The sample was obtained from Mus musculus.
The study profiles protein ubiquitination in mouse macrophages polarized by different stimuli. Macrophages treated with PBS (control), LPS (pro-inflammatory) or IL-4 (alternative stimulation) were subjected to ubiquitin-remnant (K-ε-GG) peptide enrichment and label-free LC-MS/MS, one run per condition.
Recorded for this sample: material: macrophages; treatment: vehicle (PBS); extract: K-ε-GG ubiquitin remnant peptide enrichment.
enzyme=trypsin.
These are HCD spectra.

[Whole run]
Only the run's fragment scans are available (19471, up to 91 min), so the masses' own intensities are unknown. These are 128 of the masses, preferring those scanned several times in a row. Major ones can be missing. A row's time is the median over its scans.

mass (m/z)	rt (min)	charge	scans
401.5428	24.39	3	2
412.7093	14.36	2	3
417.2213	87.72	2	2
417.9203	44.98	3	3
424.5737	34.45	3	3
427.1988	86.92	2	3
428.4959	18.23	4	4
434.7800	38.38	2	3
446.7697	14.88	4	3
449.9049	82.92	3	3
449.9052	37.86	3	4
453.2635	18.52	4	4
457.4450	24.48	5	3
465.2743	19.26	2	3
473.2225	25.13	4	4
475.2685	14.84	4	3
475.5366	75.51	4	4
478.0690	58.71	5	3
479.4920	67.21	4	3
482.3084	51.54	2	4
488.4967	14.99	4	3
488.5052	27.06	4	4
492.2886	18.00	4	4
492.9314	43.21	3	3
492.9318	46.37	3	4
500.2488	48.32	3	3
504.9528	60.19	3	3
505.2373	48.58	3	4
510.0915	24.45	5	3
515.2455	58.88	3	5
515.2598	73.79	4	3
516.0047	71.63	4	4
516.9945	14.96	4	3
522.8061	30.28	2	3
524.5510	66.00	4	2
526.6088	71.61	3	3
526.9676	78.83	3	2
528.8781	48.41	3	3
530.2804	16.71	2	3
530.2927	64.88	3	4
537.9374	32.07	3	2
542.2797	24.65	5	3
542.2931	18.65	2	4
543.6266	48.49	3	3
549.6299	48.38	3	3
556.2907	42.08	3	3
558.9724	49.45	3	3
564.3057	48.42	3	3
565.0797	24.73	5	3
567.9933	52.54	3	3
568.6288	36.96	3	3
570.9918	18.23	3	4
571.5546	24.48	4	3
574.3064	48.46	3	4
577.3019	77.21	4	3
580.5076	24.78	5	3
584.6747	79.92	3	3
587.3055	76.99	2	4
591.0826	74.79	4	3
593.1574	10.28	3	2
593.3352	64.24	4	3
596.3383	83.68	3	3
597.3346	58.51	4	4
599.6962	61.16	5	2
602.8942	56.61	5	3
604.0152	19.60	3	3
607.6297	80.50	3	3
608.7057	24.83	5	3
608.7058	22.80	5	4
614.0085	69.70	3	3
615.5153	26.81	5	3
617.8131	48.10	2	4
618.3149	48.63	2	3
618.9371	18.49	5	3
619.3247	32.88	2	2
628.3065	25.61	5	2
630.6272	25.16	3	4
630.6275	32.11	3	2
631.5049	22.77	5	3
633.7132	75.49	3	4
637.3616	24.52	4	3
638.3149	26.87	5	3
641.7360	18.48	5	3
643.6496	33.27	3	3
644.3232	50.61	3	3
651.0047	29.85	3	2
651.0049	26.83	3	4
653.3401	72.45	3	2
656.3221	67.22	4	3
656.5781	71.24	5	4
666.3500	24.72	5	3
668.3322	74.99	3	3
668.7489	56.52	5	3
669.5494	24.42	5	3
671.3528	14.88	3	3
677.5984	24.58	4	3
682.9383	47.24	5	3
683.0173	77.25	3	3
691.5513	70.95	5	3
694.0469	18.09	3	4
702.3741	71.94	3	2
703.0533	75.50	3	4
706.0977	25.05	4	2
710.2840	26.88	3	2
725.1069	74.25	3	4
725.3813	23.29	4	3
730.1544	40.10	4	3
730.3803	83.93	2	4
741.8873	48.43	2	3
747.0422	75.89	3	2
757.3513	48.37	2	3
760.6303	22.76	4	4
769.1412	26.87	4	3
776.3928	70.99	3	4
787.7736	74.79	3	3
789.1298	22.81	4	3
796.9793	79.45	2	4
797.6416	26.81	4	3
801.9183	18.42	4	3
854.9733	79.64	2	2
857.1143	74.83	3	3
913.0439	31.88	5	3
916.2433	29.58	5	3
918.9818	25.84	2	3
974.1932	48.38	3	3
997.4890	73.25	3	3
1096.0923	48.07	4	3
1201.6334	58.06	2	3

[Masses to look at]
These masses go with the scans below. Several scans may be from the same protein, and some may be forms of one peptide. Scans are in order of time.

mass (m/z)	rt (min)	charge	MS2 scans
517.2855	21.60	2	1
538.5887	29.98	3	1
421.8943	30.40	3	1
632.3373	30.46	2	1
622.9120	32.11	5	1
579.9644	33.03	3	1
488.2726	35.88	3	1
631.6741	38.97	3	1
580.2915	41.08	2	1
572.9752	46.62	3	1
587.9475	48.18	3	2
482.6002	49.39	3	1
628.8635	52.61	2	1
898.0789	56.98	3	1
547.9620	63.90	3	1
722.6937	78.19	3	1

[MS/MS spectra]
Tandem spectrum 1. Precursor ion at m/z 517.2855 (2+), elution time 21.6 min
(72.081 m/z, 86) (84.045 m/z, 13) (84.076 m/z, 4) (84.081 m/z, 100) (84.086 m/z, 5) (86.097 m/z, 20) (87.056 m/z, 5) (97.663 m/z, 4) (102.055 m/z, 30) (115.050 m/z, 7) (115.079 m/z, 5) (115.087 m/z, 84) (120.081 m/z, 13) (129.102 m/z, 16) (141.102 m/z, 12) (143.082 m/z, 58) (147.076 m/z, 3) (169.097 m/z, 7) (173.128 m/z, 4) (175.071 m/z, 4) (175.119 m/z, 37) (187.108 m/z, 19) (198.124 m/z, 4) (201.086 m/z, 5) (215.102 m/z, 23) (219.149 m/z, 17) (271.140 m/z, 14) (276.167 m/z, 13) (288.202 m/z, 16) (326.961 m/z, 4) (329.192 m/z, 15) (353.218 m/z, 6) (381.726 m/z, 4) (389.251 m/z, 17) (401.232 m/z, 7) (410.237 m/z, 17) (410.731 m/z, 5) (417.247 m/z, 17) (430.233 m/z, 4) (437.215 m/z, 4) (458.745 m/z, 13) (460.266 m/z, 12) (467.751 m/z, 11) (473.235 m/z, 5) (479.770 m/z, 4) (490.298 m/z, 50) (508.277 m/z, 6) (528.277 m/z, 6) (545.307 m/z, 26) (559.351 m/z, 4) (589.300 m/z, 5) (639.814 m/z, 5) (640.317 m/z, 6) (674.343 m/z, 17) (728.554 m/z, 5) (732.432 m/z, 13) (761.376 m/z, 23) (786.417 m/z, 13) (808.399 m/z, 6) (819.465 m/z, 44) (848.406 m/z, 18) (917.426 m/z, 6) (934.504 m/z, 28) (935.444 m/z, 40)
Ion assignments: 72.081 -> imm(V), 86.097 -> imm(L/I), 175.119 -> y1, 187.108 -> a2, 215.102 -> b2, 276.167 -> y2, 389.251 -> y3, 401.232 -> y6-H2O 2+, 410.237 -> y6 2+, 430.233 -> b7 2+, 458.745 -> y7-H2O 2+, 467.751 -> y7 2+, 490.298 -> y4, 508.277 -> precursor-H2O 2+, 732.432 -> y5, 819.465 -> y6, 934.504 -> y7
Putative IDs:
1. VDSK[+114.0429]TLTR (prob. 0.99)

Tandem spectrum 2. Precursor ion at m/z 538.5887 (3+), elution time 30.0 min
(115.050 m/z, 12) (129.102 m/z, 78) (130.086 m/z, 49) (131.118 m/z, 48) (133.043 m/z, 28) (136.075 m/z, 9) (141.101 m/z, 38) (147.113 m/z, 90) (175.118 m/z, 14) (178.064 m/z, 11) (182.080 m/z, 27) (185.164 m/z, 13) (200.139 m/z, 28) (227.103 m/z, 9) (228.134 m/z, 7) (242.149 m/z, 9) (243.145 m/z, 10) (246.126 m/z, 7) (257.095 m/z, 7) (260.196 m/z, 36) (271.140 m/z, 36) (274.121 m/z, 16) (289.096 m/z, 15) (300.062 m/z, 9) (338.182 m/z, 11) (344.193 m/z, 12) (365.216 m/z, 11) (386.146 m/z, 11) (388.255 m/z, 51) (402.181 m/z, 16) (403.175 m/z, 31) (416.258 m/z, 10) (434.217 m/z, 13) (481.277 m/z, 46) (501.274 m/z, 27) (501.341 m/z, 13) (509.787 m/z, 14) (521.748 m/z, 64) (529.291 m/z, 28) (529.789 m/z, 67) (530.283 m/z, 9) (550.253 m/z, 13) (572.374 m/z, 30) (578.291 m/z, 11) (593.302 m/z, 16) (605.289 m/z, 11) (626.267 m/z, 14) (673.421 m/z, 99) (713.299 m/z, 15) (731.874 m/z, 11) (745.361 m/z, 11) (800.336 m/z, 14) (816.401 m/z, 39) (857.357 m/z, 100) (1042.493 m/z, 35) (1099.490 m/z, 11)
Ion assignments: 133.043 -> imm(C(cam)), 136.075 -> imm(Y), 175.118 -> y1, 246.126 -> a2, 274.121 -> b2, 338.182 -> y2, 402.181 -> b3, 550.253 -> y8 2+, 626.267 -> y4, 713.299 -> y5, 800.336 -> y6, 857.357 -> y7, 1099.490 -> y8
Putative IDs:
1. LC[+57.0215]QLK[+114.0429]GSSC[+57.0215]QYR (prob. 0.99)

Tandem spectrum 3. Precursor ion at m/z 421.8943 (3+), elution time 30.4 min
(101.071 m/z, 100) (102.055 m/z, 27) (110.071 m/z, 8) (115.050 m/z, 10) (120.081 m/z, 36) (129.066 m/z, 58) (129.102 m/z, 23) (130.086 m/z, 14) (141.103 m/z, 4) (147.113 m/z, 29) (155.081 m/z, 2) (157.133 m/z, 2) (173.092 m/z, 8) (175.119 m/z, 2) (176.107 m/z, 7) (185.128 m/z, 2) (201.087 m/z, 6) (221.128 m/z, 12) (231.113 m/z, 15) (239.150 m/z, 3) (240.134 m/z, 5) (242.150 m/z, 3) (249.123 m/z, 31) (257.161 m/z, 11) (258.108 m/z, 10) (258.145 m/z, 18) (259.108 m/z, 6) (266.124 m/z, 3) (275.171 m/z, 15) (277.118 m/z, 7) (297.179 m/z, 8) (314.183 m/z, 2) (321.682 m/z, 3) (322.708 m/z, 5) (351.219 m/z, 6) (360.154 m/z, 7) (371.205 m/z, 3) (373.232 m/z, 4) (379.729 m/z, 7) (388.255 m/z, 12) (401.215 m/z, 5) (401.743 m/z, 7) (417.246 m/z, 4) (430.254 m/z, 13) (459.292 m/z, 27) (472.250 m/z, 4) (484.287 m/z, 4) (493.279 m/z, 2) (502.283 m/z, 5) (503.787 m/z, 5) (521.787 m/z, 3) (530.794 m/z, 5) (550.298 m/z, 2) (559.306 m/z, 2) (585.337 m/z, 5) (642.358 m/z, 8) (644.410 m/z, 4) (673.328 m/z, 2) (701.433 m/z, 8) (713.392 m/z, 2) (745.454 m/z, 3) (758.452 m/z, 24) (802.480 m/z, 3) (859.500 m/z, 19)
Ion assignments: 101.071 -> a2, 102.055 -> imm(E), 120.081 -> imm(F), 129.066 -> b2, 129.102 -> y1-H2O, 130.086 -> y1-NH3, 147.113 -> y1, 157.133 -> AI-CO internal, 173.092 -> AE-CO internal, 185.128 -> AI internal, 201.087 -> AE internal, 221.128 -> FT-CO internal, 231.113 -> FT-H2O internal, 242.150 -> IQ internal, 249.123 -> FT internal, 257.161 -> y2-H2O, 258.108 -> b3, 258.145 -> y2-NH3, 259.108 -> EF-H2O internal, 275.171 -> y2, 277.118 -> EF internal, 314.183 -> K[+114.0429]A internal, 351.219 -> y5 2+, 371.205 -> GK[+114.0429]A internal, 379.729 -> y6 2+, 388.255 -> y3, 401.215 -> TGK[+114.0429] internal, 430.254 -> y7 2+, 459.292 -> y4, 472.250 -> TGK[+114.0429]A internal, 484.287 -> GK[+114.0429]AI internal, 503.787 -> y8 2+, 559.306 -> y9-H2O 2+, 701.433 -> y5, 758.452 -> y6, 859.500 -> y7
Putative IDs:
1. GAEFTGK[+114.0429]AIQK (prob. 0.99)

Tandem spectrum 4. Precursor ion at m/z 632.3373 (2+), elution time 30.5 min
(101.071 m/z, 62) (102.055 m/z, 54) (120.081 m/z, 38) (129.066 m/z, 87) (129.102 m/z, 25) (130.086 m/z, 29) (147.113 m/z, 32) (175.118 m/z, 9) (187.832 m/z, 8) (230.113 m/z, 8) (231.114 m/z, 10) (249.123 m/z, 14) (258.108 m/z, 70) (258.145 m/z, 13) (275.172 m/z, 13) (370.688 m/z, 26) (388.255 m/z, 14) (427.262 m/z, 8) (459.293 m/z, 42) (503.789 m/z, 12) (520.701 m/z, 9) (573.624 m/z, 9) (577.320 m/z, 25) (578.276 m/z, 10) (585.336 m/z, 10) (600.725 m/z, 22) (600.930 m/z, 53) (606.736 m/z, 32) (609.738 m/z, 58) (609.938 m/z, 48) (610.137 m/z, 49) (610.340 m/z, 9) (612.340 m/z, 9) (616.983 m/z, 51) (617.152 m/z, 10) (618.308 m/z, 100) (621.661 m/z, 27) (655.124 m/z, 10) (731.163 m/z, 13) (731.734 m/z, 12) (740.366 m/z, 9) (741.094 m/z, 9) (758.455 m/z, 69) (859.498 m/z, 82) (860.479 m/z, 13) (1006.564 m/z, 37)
The same neutral mass as scan 3, in a different charge state and at about the same time. Recurring here: that scan's b3, y1, y2, y3, y4, y6, y7 and y8 2+.
Ion assignments: 101.071 -> a2, 102.055 -> imm(E), 120.081 -> imm(F), 129.066 -> b2, 129.102 -> y1-H2O, 130.086 -> y1-NH3, 147.113 -> y1, 230.113 -> a3, 231.114 -> FT-H2O internal, 249.123 -> FT internal, 258.108 -> b3, 258.145 -> y2-NH3, 275.172 -> y2, 388.255 -> y3, 459.293 -> y4, 503.789 -> y8 2+, 758.455 -> y6, 859.498 -> y7, 1006.564 -> y8
Putative IDs:
1. GAEFTGK[+114.0429]AIQK (prob. 0.99)

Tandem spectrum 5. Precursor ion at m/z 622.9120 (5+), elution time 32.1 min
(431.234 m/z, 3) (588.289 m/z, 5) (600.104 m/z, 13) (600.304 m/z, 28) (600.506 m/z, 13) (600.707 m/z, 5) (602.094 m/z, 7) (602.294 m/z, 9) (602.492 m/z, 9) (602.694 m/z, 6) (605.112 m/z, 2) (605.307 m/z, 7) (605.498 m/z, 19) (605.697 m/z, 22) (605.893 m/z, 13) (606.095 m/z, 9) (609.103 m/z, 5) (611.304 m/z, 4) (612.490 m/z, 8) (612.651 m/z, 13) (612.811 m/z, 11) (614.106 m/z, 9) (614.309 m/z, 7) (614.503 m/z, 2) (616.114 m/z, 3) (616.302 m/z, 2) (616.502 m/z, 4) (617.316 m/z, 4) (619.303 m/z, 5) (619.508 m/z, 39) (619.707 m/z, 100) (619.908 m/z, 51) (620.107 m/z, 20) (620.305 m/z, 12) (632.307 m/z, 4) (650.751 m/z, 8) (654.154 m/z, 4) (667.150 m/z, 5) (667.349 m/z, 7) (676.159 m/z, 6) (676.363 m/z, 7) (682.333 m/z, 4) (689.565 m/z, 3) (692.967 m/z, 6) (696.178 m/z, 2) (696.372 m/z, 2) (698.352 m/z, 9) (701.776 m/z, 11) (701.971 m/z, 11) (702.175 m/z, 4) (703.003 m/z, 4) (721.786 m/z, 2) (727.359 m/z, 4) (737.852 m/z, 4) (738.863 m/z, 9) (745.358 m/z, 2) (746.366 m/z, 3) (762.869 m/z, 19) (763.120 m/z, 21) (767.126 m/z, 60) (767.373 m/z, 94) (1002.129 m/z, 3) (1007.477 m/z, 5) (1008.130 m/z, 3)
Ion assignments: nothing assigned
Putative IDs: unassigned

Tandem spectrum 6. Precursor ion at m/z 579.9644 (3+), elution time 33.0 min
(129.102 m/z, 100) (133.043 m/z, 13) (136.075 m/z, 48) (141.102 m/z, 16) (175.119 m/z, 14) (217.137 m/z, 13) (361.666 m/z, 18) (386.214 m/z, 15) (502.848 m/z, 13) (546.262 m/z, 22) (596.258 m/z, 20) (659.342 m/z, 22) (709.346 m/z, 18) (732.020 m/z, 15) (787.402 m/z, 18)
Ion assignments: 133.043 -> imm(C(cam)), 175.119 -> y1, 546.262 -> y4, 596.258 -> b5, 659.342 -> y5, 709.346 -> b6, 787.402 -> y6
Putative IDs:
1. HC[+57.0215]QAVLK[+114.0429]QLNEQR (prob. 0.99)

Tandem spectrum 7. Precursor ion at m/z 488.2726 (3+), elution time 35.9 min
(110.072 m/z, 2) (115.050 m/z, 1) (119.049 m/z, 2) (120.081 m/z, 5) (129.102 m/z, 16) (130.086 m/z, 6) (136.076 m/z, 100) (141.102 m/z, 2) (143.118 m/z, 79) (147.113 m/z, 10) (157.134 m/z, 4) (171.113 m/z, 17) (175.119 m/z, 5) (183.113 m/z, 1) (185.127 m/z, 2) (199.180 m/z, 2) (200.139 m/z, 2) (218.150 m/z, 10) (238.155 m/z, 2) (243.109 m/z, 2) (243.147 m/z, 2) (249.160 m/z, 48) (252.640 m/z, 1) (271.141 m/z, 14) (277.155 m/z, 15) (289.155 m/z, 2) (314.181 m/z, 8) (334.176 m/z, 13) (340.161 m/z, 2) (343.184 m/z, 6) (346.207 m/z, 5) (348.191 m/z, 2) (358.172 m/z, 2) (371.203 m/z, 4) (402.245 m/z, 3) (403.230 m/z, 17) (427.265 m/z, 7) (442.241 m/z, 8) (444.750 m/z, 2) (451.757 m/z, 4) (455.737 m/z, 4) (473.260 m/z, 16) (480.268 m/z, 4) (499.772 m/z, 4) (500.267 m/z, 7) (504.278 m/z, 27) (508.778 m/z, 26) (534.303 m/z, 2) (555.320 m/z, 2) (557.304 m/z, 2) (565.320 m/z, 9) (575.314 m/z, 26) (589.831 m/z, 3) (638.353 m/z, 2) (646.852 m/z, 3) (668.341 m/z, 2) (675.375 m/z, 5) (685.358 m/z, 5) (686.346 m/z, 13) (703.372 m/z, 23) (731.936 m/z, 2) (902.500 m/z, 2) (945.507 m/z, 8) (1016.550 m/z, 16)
Ion assignments: 115.050 -> GG internal, 129.102 -> y1-H2O, 130.086 -> y1-NH3, 136.076 -> imm(Y), 143.118 -> a2, 147.113 -> y1, 157.134 -> IA-CO internal, 171.113 -> b2, 185.127 -> IA internal, 200.139 -> y2-H2O, 218.150 -> y2, 249.160 -> LY-CO internal, 252.640 -> y6 2+, 277.155 -> LY internal, 314.181 -> AK[+114.0429] internal, 334.176 -> b3, 343.184 -> y8-H2O 2+, 346.207 -> y4, 348.191 -> YIA internal, 358.172 -> QATG internal, 371.203 -> K[+114.0429]Q internal, 403.230 -> y5, 427.265 -> IAK[+114.0429] internal, 442.241 -> AK[+114.0429]Q internal, 444.750 -> b7 2+, 473.260 -> y9 2+, 480.268 -> b8 2+, 499.772 -> y10-H2O 2+, 500.267 -> y10-NH3 2+, 504.278 -> y6, 508.778 -> y10 2+, 555.320 -> IAK[+114.0429]Q internal, 557.304 -> y7-H2O, 565.320 -> y11 2+, 575.314 -> y7, 646.852 -> y12 2+, 685.358 -> y8-H2O, 686.346 -> y8-NH3, 703.372 -> y8, 945.507 -> y9, 1016.550 -> y10
Putative IDs:
1. GLYIAK[+114.0429]QATGGAAK (prob. 0.99)

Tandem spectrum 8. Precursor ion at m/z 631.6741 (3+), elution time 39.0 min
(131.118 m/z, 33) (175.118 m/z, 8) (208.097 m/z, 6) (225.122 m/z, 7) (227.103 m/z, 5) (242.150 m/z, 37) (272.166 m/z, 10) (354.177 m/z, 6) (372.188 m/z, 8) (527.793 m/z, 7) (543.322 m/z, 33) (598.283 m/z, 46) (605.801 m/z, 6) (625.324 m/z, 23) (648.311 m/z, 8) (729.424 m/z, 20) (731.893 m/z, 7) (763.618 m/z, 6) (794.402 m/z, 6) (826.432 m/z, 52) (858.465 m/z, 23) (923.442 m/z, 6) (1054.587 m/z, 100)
Ion assignments: 175.118 -> y1, 225.122 -> b2-NH3, 227.103 -> PE internal, 242.150 -> b2, 272.166 -> y5 2+, 354.177 -> EK[+114.0429]-H2O internal, 372.188 -> EK[+114.0429] internal, 527.793 -> y10 2+, 543.322 -> y5, 598.283 -> PEEK[+114.0429] internal, 729.424 -> y7, 794.402 -> PEEK[+114.0429]PV internal, 826.432 -> y14 2+, 858.465 -> y8, 1054.587 -> y10
Putative IDs:
1. IQPEEK[+114.0429]PVEVSPAVTR (prob. 0.90)

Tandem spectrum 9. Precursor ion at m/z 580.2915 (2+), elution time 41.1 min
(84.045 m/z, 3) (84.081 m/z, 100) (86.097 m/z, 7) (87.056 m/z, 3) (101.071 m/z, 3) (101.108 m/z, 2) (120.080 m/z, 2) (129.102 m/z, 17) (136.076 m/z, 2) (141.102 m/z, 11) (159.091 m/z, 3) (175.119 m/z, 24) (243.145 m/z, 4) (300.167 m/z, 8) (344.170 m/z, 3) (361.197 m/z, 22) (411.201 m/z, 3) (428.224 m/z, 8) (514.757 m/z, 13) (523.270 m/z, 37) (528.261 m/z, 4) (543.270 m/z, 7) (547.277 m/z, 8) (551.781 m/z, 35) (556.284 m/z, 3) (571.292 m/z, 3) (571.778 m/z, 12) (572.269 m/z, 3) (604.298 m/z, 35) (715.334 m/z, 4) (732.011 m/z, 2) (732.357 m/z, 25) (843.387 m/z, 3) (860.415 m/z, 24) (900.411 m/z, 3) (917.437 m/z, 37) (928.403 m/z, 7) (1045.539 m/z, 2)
Ion assignments: 84.045 -> imm(Q-NH3), 101.071 -> imm(Q), 159.091 -> imm(W), 175.119 -> y1, 300.167 -> b2, 344.170 -> y2-NH3, 361.197 -> y2, 411.201 -> b3-NH3, 428.224 -> b3, 547.277 -> y3, 556.284 -> b4, 571.778 -> precursor-NH3 2+, 604.298 -> y4, 715.334 -> y5-NH3, 732.357 -> y5, 843.387 -> y6-NH3, 860.415 -> y6, 900.411 -> y7-NH3, 917.437 -> y7
Putative IDs:
1. K[+114.0429]GQQGWWR (prob. 0.99)

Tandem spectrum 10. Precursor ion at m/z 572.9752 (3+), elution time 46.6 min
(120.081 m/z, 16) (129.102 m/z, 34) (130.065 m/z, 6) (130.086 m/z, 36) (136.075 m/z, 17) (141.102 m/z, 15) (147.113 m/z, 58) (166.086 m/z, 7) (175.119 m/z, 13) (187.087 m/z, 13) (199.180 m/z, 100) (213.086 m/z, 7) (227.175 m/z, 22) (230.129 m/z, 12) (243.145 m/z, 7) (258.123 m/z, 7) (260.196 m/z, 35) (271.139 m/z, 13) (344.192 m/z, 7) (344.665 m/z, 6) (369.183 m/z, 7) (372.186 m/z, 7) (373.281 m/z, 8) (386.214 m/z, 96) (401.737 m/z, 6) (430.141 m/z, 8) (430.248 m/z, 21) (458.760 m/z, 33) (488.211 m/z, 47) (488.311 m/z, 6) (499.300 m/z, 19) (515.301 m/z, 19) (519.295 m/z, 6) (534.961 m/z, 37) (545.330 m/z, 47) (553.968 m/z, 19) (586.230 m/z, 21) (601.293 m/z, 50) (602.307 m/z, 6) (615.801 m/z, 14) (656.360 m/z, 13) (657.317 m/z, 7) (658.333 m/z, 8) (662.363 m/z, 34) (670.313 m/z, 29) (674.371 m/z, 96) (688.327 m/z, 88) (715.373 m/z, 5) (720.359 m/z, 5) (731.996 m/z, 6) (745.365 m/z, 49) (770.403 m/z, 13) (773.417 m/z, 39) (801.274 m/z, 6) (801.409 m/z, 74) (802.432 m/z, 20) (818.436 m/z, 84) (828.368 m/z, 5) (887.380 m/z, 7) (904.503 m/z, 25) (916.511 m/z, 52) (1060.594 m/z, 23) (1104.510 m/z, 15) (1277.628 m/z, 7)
Ion assignments: 129.102 -> y1-H2O, 130.086 -> y1-NH3, 147.113 -> y1, 199.180 -> II-CO internal, 227.175 -> II internal, 260.196 -> y2, 344.192 -> K[+114.0429]E-CO internal, 344.665 -> b6 2+, 372.186 -> K[+114.0429]E internal, 373.281 -> y3, 458.760 -> y7 2+, 488.211 -> b4, 488.311 -> y4, 515.301 -> y8 2+, 545.330 -> y5, 601.293 -> b5, 656.360 -> y6-H2O, 670.313 -> b6-H2O, 674.371 -> y6, 688.327 -> b6, 720.359 -> b12-H2O 2+, 773.417 -> a7, 801.409 -> b7, 916.511 -> y7
Putative IDs:
1. DRSELSLK[+114.0429]EGDIIK (prob. 0.99)

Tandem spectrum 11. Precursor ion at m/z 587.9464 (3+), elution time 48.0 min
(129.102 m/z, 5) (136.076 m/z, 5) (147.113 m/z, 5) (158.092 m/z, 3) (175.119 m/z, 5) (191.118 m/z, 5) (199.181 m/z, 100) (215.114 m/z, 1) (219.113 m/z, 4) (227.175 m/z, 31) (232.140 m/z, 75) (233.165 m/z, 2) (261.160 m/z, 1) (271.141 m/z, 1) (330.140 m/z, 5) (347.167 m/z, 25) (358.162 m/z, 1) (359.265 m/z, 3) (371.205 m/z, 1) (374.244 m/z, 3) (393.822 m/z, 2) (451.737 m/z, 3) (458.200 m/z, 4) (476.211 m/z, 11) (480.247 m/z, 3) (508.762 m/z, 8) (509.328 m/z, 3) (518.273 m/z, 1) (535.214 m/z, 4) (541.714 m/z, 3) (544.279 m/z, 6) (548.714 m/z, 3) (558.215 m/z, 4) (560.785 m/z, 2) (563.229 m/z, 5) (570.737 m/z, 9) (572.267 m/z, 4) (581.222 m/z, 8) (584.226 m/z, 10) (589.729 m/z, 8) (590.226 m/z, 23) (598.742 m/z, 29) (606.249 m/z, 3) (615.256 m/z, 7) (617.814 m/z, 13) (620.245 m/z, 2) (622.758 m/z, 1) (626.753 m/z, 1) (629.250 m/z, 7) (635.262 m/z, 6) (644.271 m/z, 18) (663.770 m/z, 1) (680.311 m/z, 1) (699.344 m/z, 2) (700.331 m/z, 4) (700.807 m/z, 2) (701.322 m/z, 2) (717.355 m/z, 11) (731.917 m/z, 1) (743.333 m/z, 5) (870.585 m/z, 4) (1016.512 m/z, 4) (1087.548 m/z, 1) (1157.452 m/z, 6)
Ion assignments: nothing assigned
Putative IDs: none found

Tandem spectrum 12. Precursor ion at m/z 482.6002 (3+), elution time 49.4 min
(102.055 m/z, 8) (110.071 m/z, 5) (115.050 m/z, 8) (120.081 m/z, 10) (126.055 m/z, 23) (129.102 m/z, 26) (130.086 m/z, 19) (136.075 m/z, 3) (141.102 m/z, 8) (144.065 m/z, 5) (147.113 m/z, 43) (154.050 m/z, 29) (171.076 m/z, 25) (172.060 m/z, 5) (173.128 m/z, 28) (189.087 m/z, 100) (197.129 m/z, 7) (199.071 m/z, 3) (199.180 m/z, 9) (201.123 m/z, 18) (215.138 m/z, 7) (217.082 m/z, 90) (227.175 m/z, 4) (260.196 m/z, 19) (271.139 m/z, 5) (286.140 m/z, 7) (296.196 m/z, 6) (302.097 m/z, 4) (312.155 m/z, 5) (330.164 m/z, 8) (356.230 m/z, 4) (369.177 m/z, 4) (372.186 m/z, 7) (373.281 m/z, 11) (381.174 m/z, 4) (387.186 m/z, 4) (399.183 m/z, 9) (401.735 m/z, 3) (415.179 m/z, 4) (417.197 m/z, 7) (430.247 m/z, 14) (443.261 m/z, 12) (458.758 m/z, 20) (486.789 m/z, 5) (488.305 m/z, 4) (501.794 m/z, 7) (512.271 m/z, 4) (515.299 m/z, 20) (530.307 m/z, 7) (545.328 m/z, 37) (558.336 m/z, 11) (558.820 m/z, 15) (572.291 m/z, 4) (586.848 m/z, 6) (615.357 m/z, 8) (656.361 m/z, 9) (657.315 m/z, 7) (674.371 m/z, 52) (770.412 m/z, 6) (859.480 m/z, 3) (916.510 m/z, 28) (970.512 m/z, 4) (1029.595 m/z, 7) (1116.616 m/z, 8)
Compared with scan 10, this peptide measures about 271.12 Da lighter. Shared peaks include scan 10's y2, y3, y4, y5, y6, y7, y7 2+ and y8 2+. Shifted by that mass: scan 10's b4 to 217.082 (b2 here), b5 to 330.164 (b3 here), b6 to 417.197 (b4 here).
Ion assignments: 102.055 -> imm(E), 129.102 -> y1-H2O, 130.086 -> y1-NH3, 147.113 -> y1, 173.128 -> LS-CO internal, 189.087 -> a2, 199.071 -> b2-H2O, 199.180 -> II-CO internal, 201.123 -> LS internal, 217.082 -> b2, 227.175 -> II internal, 260.196 -> y2, 286.140 -> GDI internal, 302.097 -> EGD internal, 312.155 -> b3-H2O, 330.164 -> b3, 356.230 -> LK[+114.0429] internal, 372.186 -> K[+114.0429]E internal, 373.281 -> y3, 399.183 -> b4-H2O, 415.179 -> EGDI internal, 417.197 -> b4, 443.261 -> SLK[+114.0429] internal, 458.758 -> y7 2+, 488.305 -> y4, 512.271 -> b5-H2O, 515.299 -> y8 2+, 545.328 -> y5, 558.820 -> y9 2+, 615.357 -> y10 2+, 656.361 -> y6-H2O, 674.371 -> y6, 916.510 -> y7, 1029.595 -> y8, 1116.616 -> y9
Putative IDs:
1. SELSLK[+114.0429]EGDIIK (prob. 0.99)

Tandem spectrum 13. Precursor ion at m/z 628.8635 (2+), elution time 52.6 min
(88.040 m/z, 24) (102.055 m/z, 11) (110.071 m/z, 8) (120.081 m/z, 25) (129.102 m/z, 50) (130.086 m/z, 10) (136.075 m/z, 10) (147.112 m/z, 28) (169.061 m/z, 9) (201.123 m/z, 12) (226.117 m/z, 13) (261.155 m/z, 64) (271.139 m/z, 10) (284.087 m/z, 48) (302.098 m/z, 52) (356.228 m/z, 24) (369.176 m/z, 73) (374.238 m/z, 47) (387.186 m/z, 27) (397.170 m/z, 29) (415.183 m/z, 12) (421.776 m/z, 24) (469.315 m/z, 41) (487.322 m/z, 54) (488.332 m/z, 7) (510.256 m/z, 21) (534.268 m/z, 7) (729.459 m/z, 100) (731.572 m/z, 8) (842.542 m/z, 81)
Ion assignments: 88.040 -> imm(D), 102.055 -> a1, 129.102 -> y1-H2O, 130.086 -> y1-NH3, 147.112 -> y1, 169.061 -> b2-H2O, 261.155 -> y2, 284.087 -> b3-H2O, 302.098 -> b3, 356.228 -> y3-H2O, 374.238 -> y3, 387.186 -> a4, 397.170 -> b4-H2O, 415.183 -> b4, 421.776 -> y6 2+, 469.315 -> y4-H2O, 487.322 -> y4, 510.256 -> b5-H2O, 729.459 -> y5, 842.542 -> y6
Putative IDs:
1. EGDIIK[+114.0429]ILNK (prob. 0.99)

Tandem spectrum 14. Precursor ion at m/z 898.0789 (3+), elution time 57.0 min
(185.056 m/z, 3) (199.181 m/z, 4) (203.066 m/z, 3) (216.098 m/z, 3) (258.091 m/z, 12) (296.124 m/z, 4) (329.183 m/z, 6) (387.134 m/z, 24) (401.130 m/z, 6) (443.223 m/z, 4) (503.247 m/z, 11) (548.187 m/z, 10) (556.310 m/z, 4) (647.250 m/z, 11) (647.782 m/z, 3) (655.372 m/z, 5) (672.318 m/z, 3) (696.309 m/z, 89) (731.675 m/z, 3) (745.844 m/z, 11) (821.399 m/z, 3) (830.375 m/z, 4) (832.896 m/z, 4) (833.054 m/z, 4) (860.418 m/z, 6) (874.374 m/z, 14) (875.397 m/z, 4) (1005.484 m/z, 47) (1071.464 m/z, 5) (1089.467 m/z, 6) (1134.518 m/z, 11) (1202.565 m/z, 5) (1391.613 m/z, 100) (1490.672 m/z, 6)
Ion assignments: 185.056 -> b2-H2O, 203.066 -> b2, 216.098 -> SQ internal, 258.091 -> PC[+57.0215] internal, 329.183 -> LSQ internal, 387.134 -> PC[+57.0215]E internal, 401.130 -> b4-H2O, 443.223 -> NLSQ internal, 503.247 -> y8 2+, 548.187 -> b5, 647.250 -> b6, 647.782 -> y10 2+, 696.309 -> y11 2+, 745.844 -> y12 2+, 821.399 -> y6, 874.374 -> b8, 1005.484 -> y8, 1071.464 -> b10-H2O, 1089.467 -> b10, 1134.518 -> y9, 1202.565 -> b11, 1391.613 -> y11, 1490.672 -> y12
Putative IDs:
1. DSSEEVNLSQIVPC[+57.0215]EPSSEEK[+114.0429]SK (prob. 0.99)

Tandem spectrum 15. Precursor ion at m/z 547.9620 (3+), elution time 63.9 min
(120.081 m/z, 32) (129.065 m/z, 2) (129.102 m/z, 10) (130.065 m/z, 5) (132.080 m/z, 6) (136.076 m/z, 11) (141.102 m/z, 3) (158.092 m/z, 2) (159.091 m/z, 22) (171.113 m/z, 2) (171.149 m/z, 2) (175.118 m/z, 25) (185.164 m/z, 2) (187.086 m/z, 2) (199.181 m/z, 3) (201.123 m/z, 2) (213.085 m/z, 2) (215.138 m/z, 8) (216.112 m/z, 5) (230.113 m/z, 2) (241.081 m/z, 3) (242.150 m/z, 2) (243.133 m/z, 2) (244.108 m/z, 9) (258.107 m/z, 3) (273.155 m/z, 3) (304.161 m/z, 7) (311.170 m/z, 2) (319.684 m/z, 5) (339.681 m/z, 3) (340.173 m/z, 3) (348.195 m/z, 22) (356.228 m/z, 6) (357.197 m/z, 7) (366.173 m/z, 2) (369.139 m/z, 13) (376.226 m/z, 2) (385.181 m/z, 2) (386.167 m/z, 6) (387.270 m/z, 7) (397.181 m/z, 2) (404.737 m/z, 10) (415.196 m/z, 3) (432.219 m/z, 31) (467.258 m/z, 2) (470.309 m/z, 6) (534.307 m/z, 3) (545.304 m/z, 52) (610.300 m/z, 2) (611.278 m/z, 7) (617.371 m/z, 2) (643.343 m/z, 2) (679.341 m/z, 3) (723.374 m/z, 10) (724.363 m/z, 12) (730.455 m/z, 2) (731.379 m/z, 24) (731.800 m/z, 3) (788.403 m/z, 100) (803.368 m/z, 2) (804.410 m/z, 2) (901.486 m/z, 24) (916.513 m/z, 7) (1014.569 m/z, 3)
Ion assignments: 158.092 -> y1-NH3, 159.091 -> imm(W), 171.113 -> LG internal, 175.118 -> y1, 216.112 -> GW-CO internal, 230.113 -> a2, 241.081 -> b2-NH3, 242.150 -> LQ internal, 244.108 -> GW internal, 258.107 -> b2, 273.155 -> y4 2+, 304.161 -> y2, 356.228 -> K[+114.0429]L internal, 369.139 -> b3-NH3, 386.167 -> b3, 415.196 -> y3-NH3, 432.219 -> y3, 545.304 -> y4, 611.278 -> b4-NH3, 723.374 -> b5-H2O, 724.363 -> b5-NH3, 731.379 -> y5, 788.403 -> y6, 901.486 -> y7, 1014.569 -> y8
Putative IDs:
1. QEQK[+114.0429]LLGWLQER (prob. 0.99)

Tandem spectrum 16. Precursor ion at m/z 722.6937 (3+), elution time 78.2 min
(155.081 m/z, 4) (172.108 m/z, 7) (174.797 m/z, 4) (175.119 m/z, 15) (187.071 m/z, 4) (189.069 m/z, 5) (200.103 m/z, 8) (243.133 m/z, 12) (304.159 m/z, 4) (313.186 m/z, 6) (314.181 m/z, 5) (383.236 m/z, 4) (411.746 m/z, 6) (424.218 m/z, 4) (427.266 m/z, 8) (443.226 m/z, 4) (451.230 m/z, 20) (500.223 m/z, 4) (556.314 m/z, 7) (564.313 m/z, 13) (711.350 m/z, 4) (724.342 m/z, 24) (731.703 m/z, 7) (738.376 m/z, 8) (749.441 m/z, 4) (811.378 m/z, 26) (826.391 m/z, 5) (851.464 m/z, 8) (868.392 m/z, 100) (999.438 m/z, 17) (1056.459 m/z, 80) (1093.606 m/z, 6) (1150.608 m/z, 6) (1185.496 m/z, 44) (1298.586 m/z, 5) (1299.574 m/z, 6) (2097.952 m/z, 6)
Ion assignments: 172.108 -> a2, 175.119 -> y1, 187.071 -> EG internal, 189.069 -> GM internal, 200.103 -> b2, 243.133 -> LE internal, 304.159 -> y2, 313.186 -> b3, 314.181 -> K[+114.0429]A internal, 424.218 -> b4-H2O, 427.266 -> K[+114.0429]AL internal, 443.226 -> EK[+114.0429]A internal, 451.230 -> y3, 500.223 -> y8 2+, 564.313 -> y4, 724.342 -> y5, 738.376 -> b6-NH3, 811.378 -> y6, 851.464 -> b7-NH3, 868.392 -> y7, 999.438 -> y8, 1056.459 -> y9, 1150.608 -> b10-NH3, 1185.496 -> y10, 1298.586 -> y11
Putative IDs:
1. QALEK[+114.0429]ALLEGMGSC[+57.0215]LFER (prob. 0.99)

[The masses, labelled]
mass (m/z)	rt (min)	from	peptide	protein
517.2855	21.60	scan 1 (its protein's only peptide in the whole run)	VDSK[+114.0429]TLTR	Ncln (rests on one peptide)
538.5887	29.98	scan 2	LC[+57.0215]QLK[+114.0429]GSSC[+57.0215]QYR	Adam15
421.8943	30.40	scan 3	GAEFTGK[+114.0429]AIQK	Spart
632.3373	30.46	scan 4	GAEFTGK[+114.0429]AIQK	Spart
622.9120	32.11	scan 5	no label	-
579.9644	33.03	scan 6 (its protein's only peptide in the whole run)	HC[+57.0215]QAVLK[+114.0429]QLNEQR	Zbtb11 (rests on one peptide)
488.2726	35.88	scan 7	GLYIAK[+114.0429]QATGGAAK	Spart
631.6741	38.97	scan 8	IQPEEK[+114.0429]PVEVSPAVTR	Spart
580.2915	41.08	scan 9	K[+114.0429]GQQGWWR	Vav1
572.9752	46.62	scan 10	DRSELSLK[+114.0429]EGDIIK	Vav1
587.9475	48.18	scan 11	no label	-
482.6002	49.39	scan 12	SELSLK[+114.0429]EGDIIK	Vav1
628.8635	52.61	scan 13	EGDIIK[+114.0429]ILNK	Vav1
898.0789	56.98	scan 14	DSSEEVNLSQIVPC[+57.0215]EPSSEEK[+114.0429]SK	Spart
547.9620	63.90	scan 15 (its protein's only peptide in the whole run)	QEQK[+114.0429]LLGWLQER	Itpripl2 (rests on one peptide)
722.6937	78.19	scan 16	QALEK[+114.0429]ALLEGMGSC[+57.0215]LFER	Adam15

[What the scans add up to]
- Scans 2 and 16: 2 peptides of Disintegrin and metalloproteinase domain-containing protein 15 (Adam15, O88839). These scans cover residues 397-414 and 726-737 of its 864 residues.
- Scans 3, 4, 7, 8 and 14: 4 peptides of Spartin (Spart, Q8R1X6). These scans cover residues 396-418, 445-455 and 464-493 of its 671 residues.
- Scans 9, 10, 12 and 13: 4 peptides of Proto-oncogene vav (Vav1, P27870). These scans cover residues 797-822 of its 845 residues.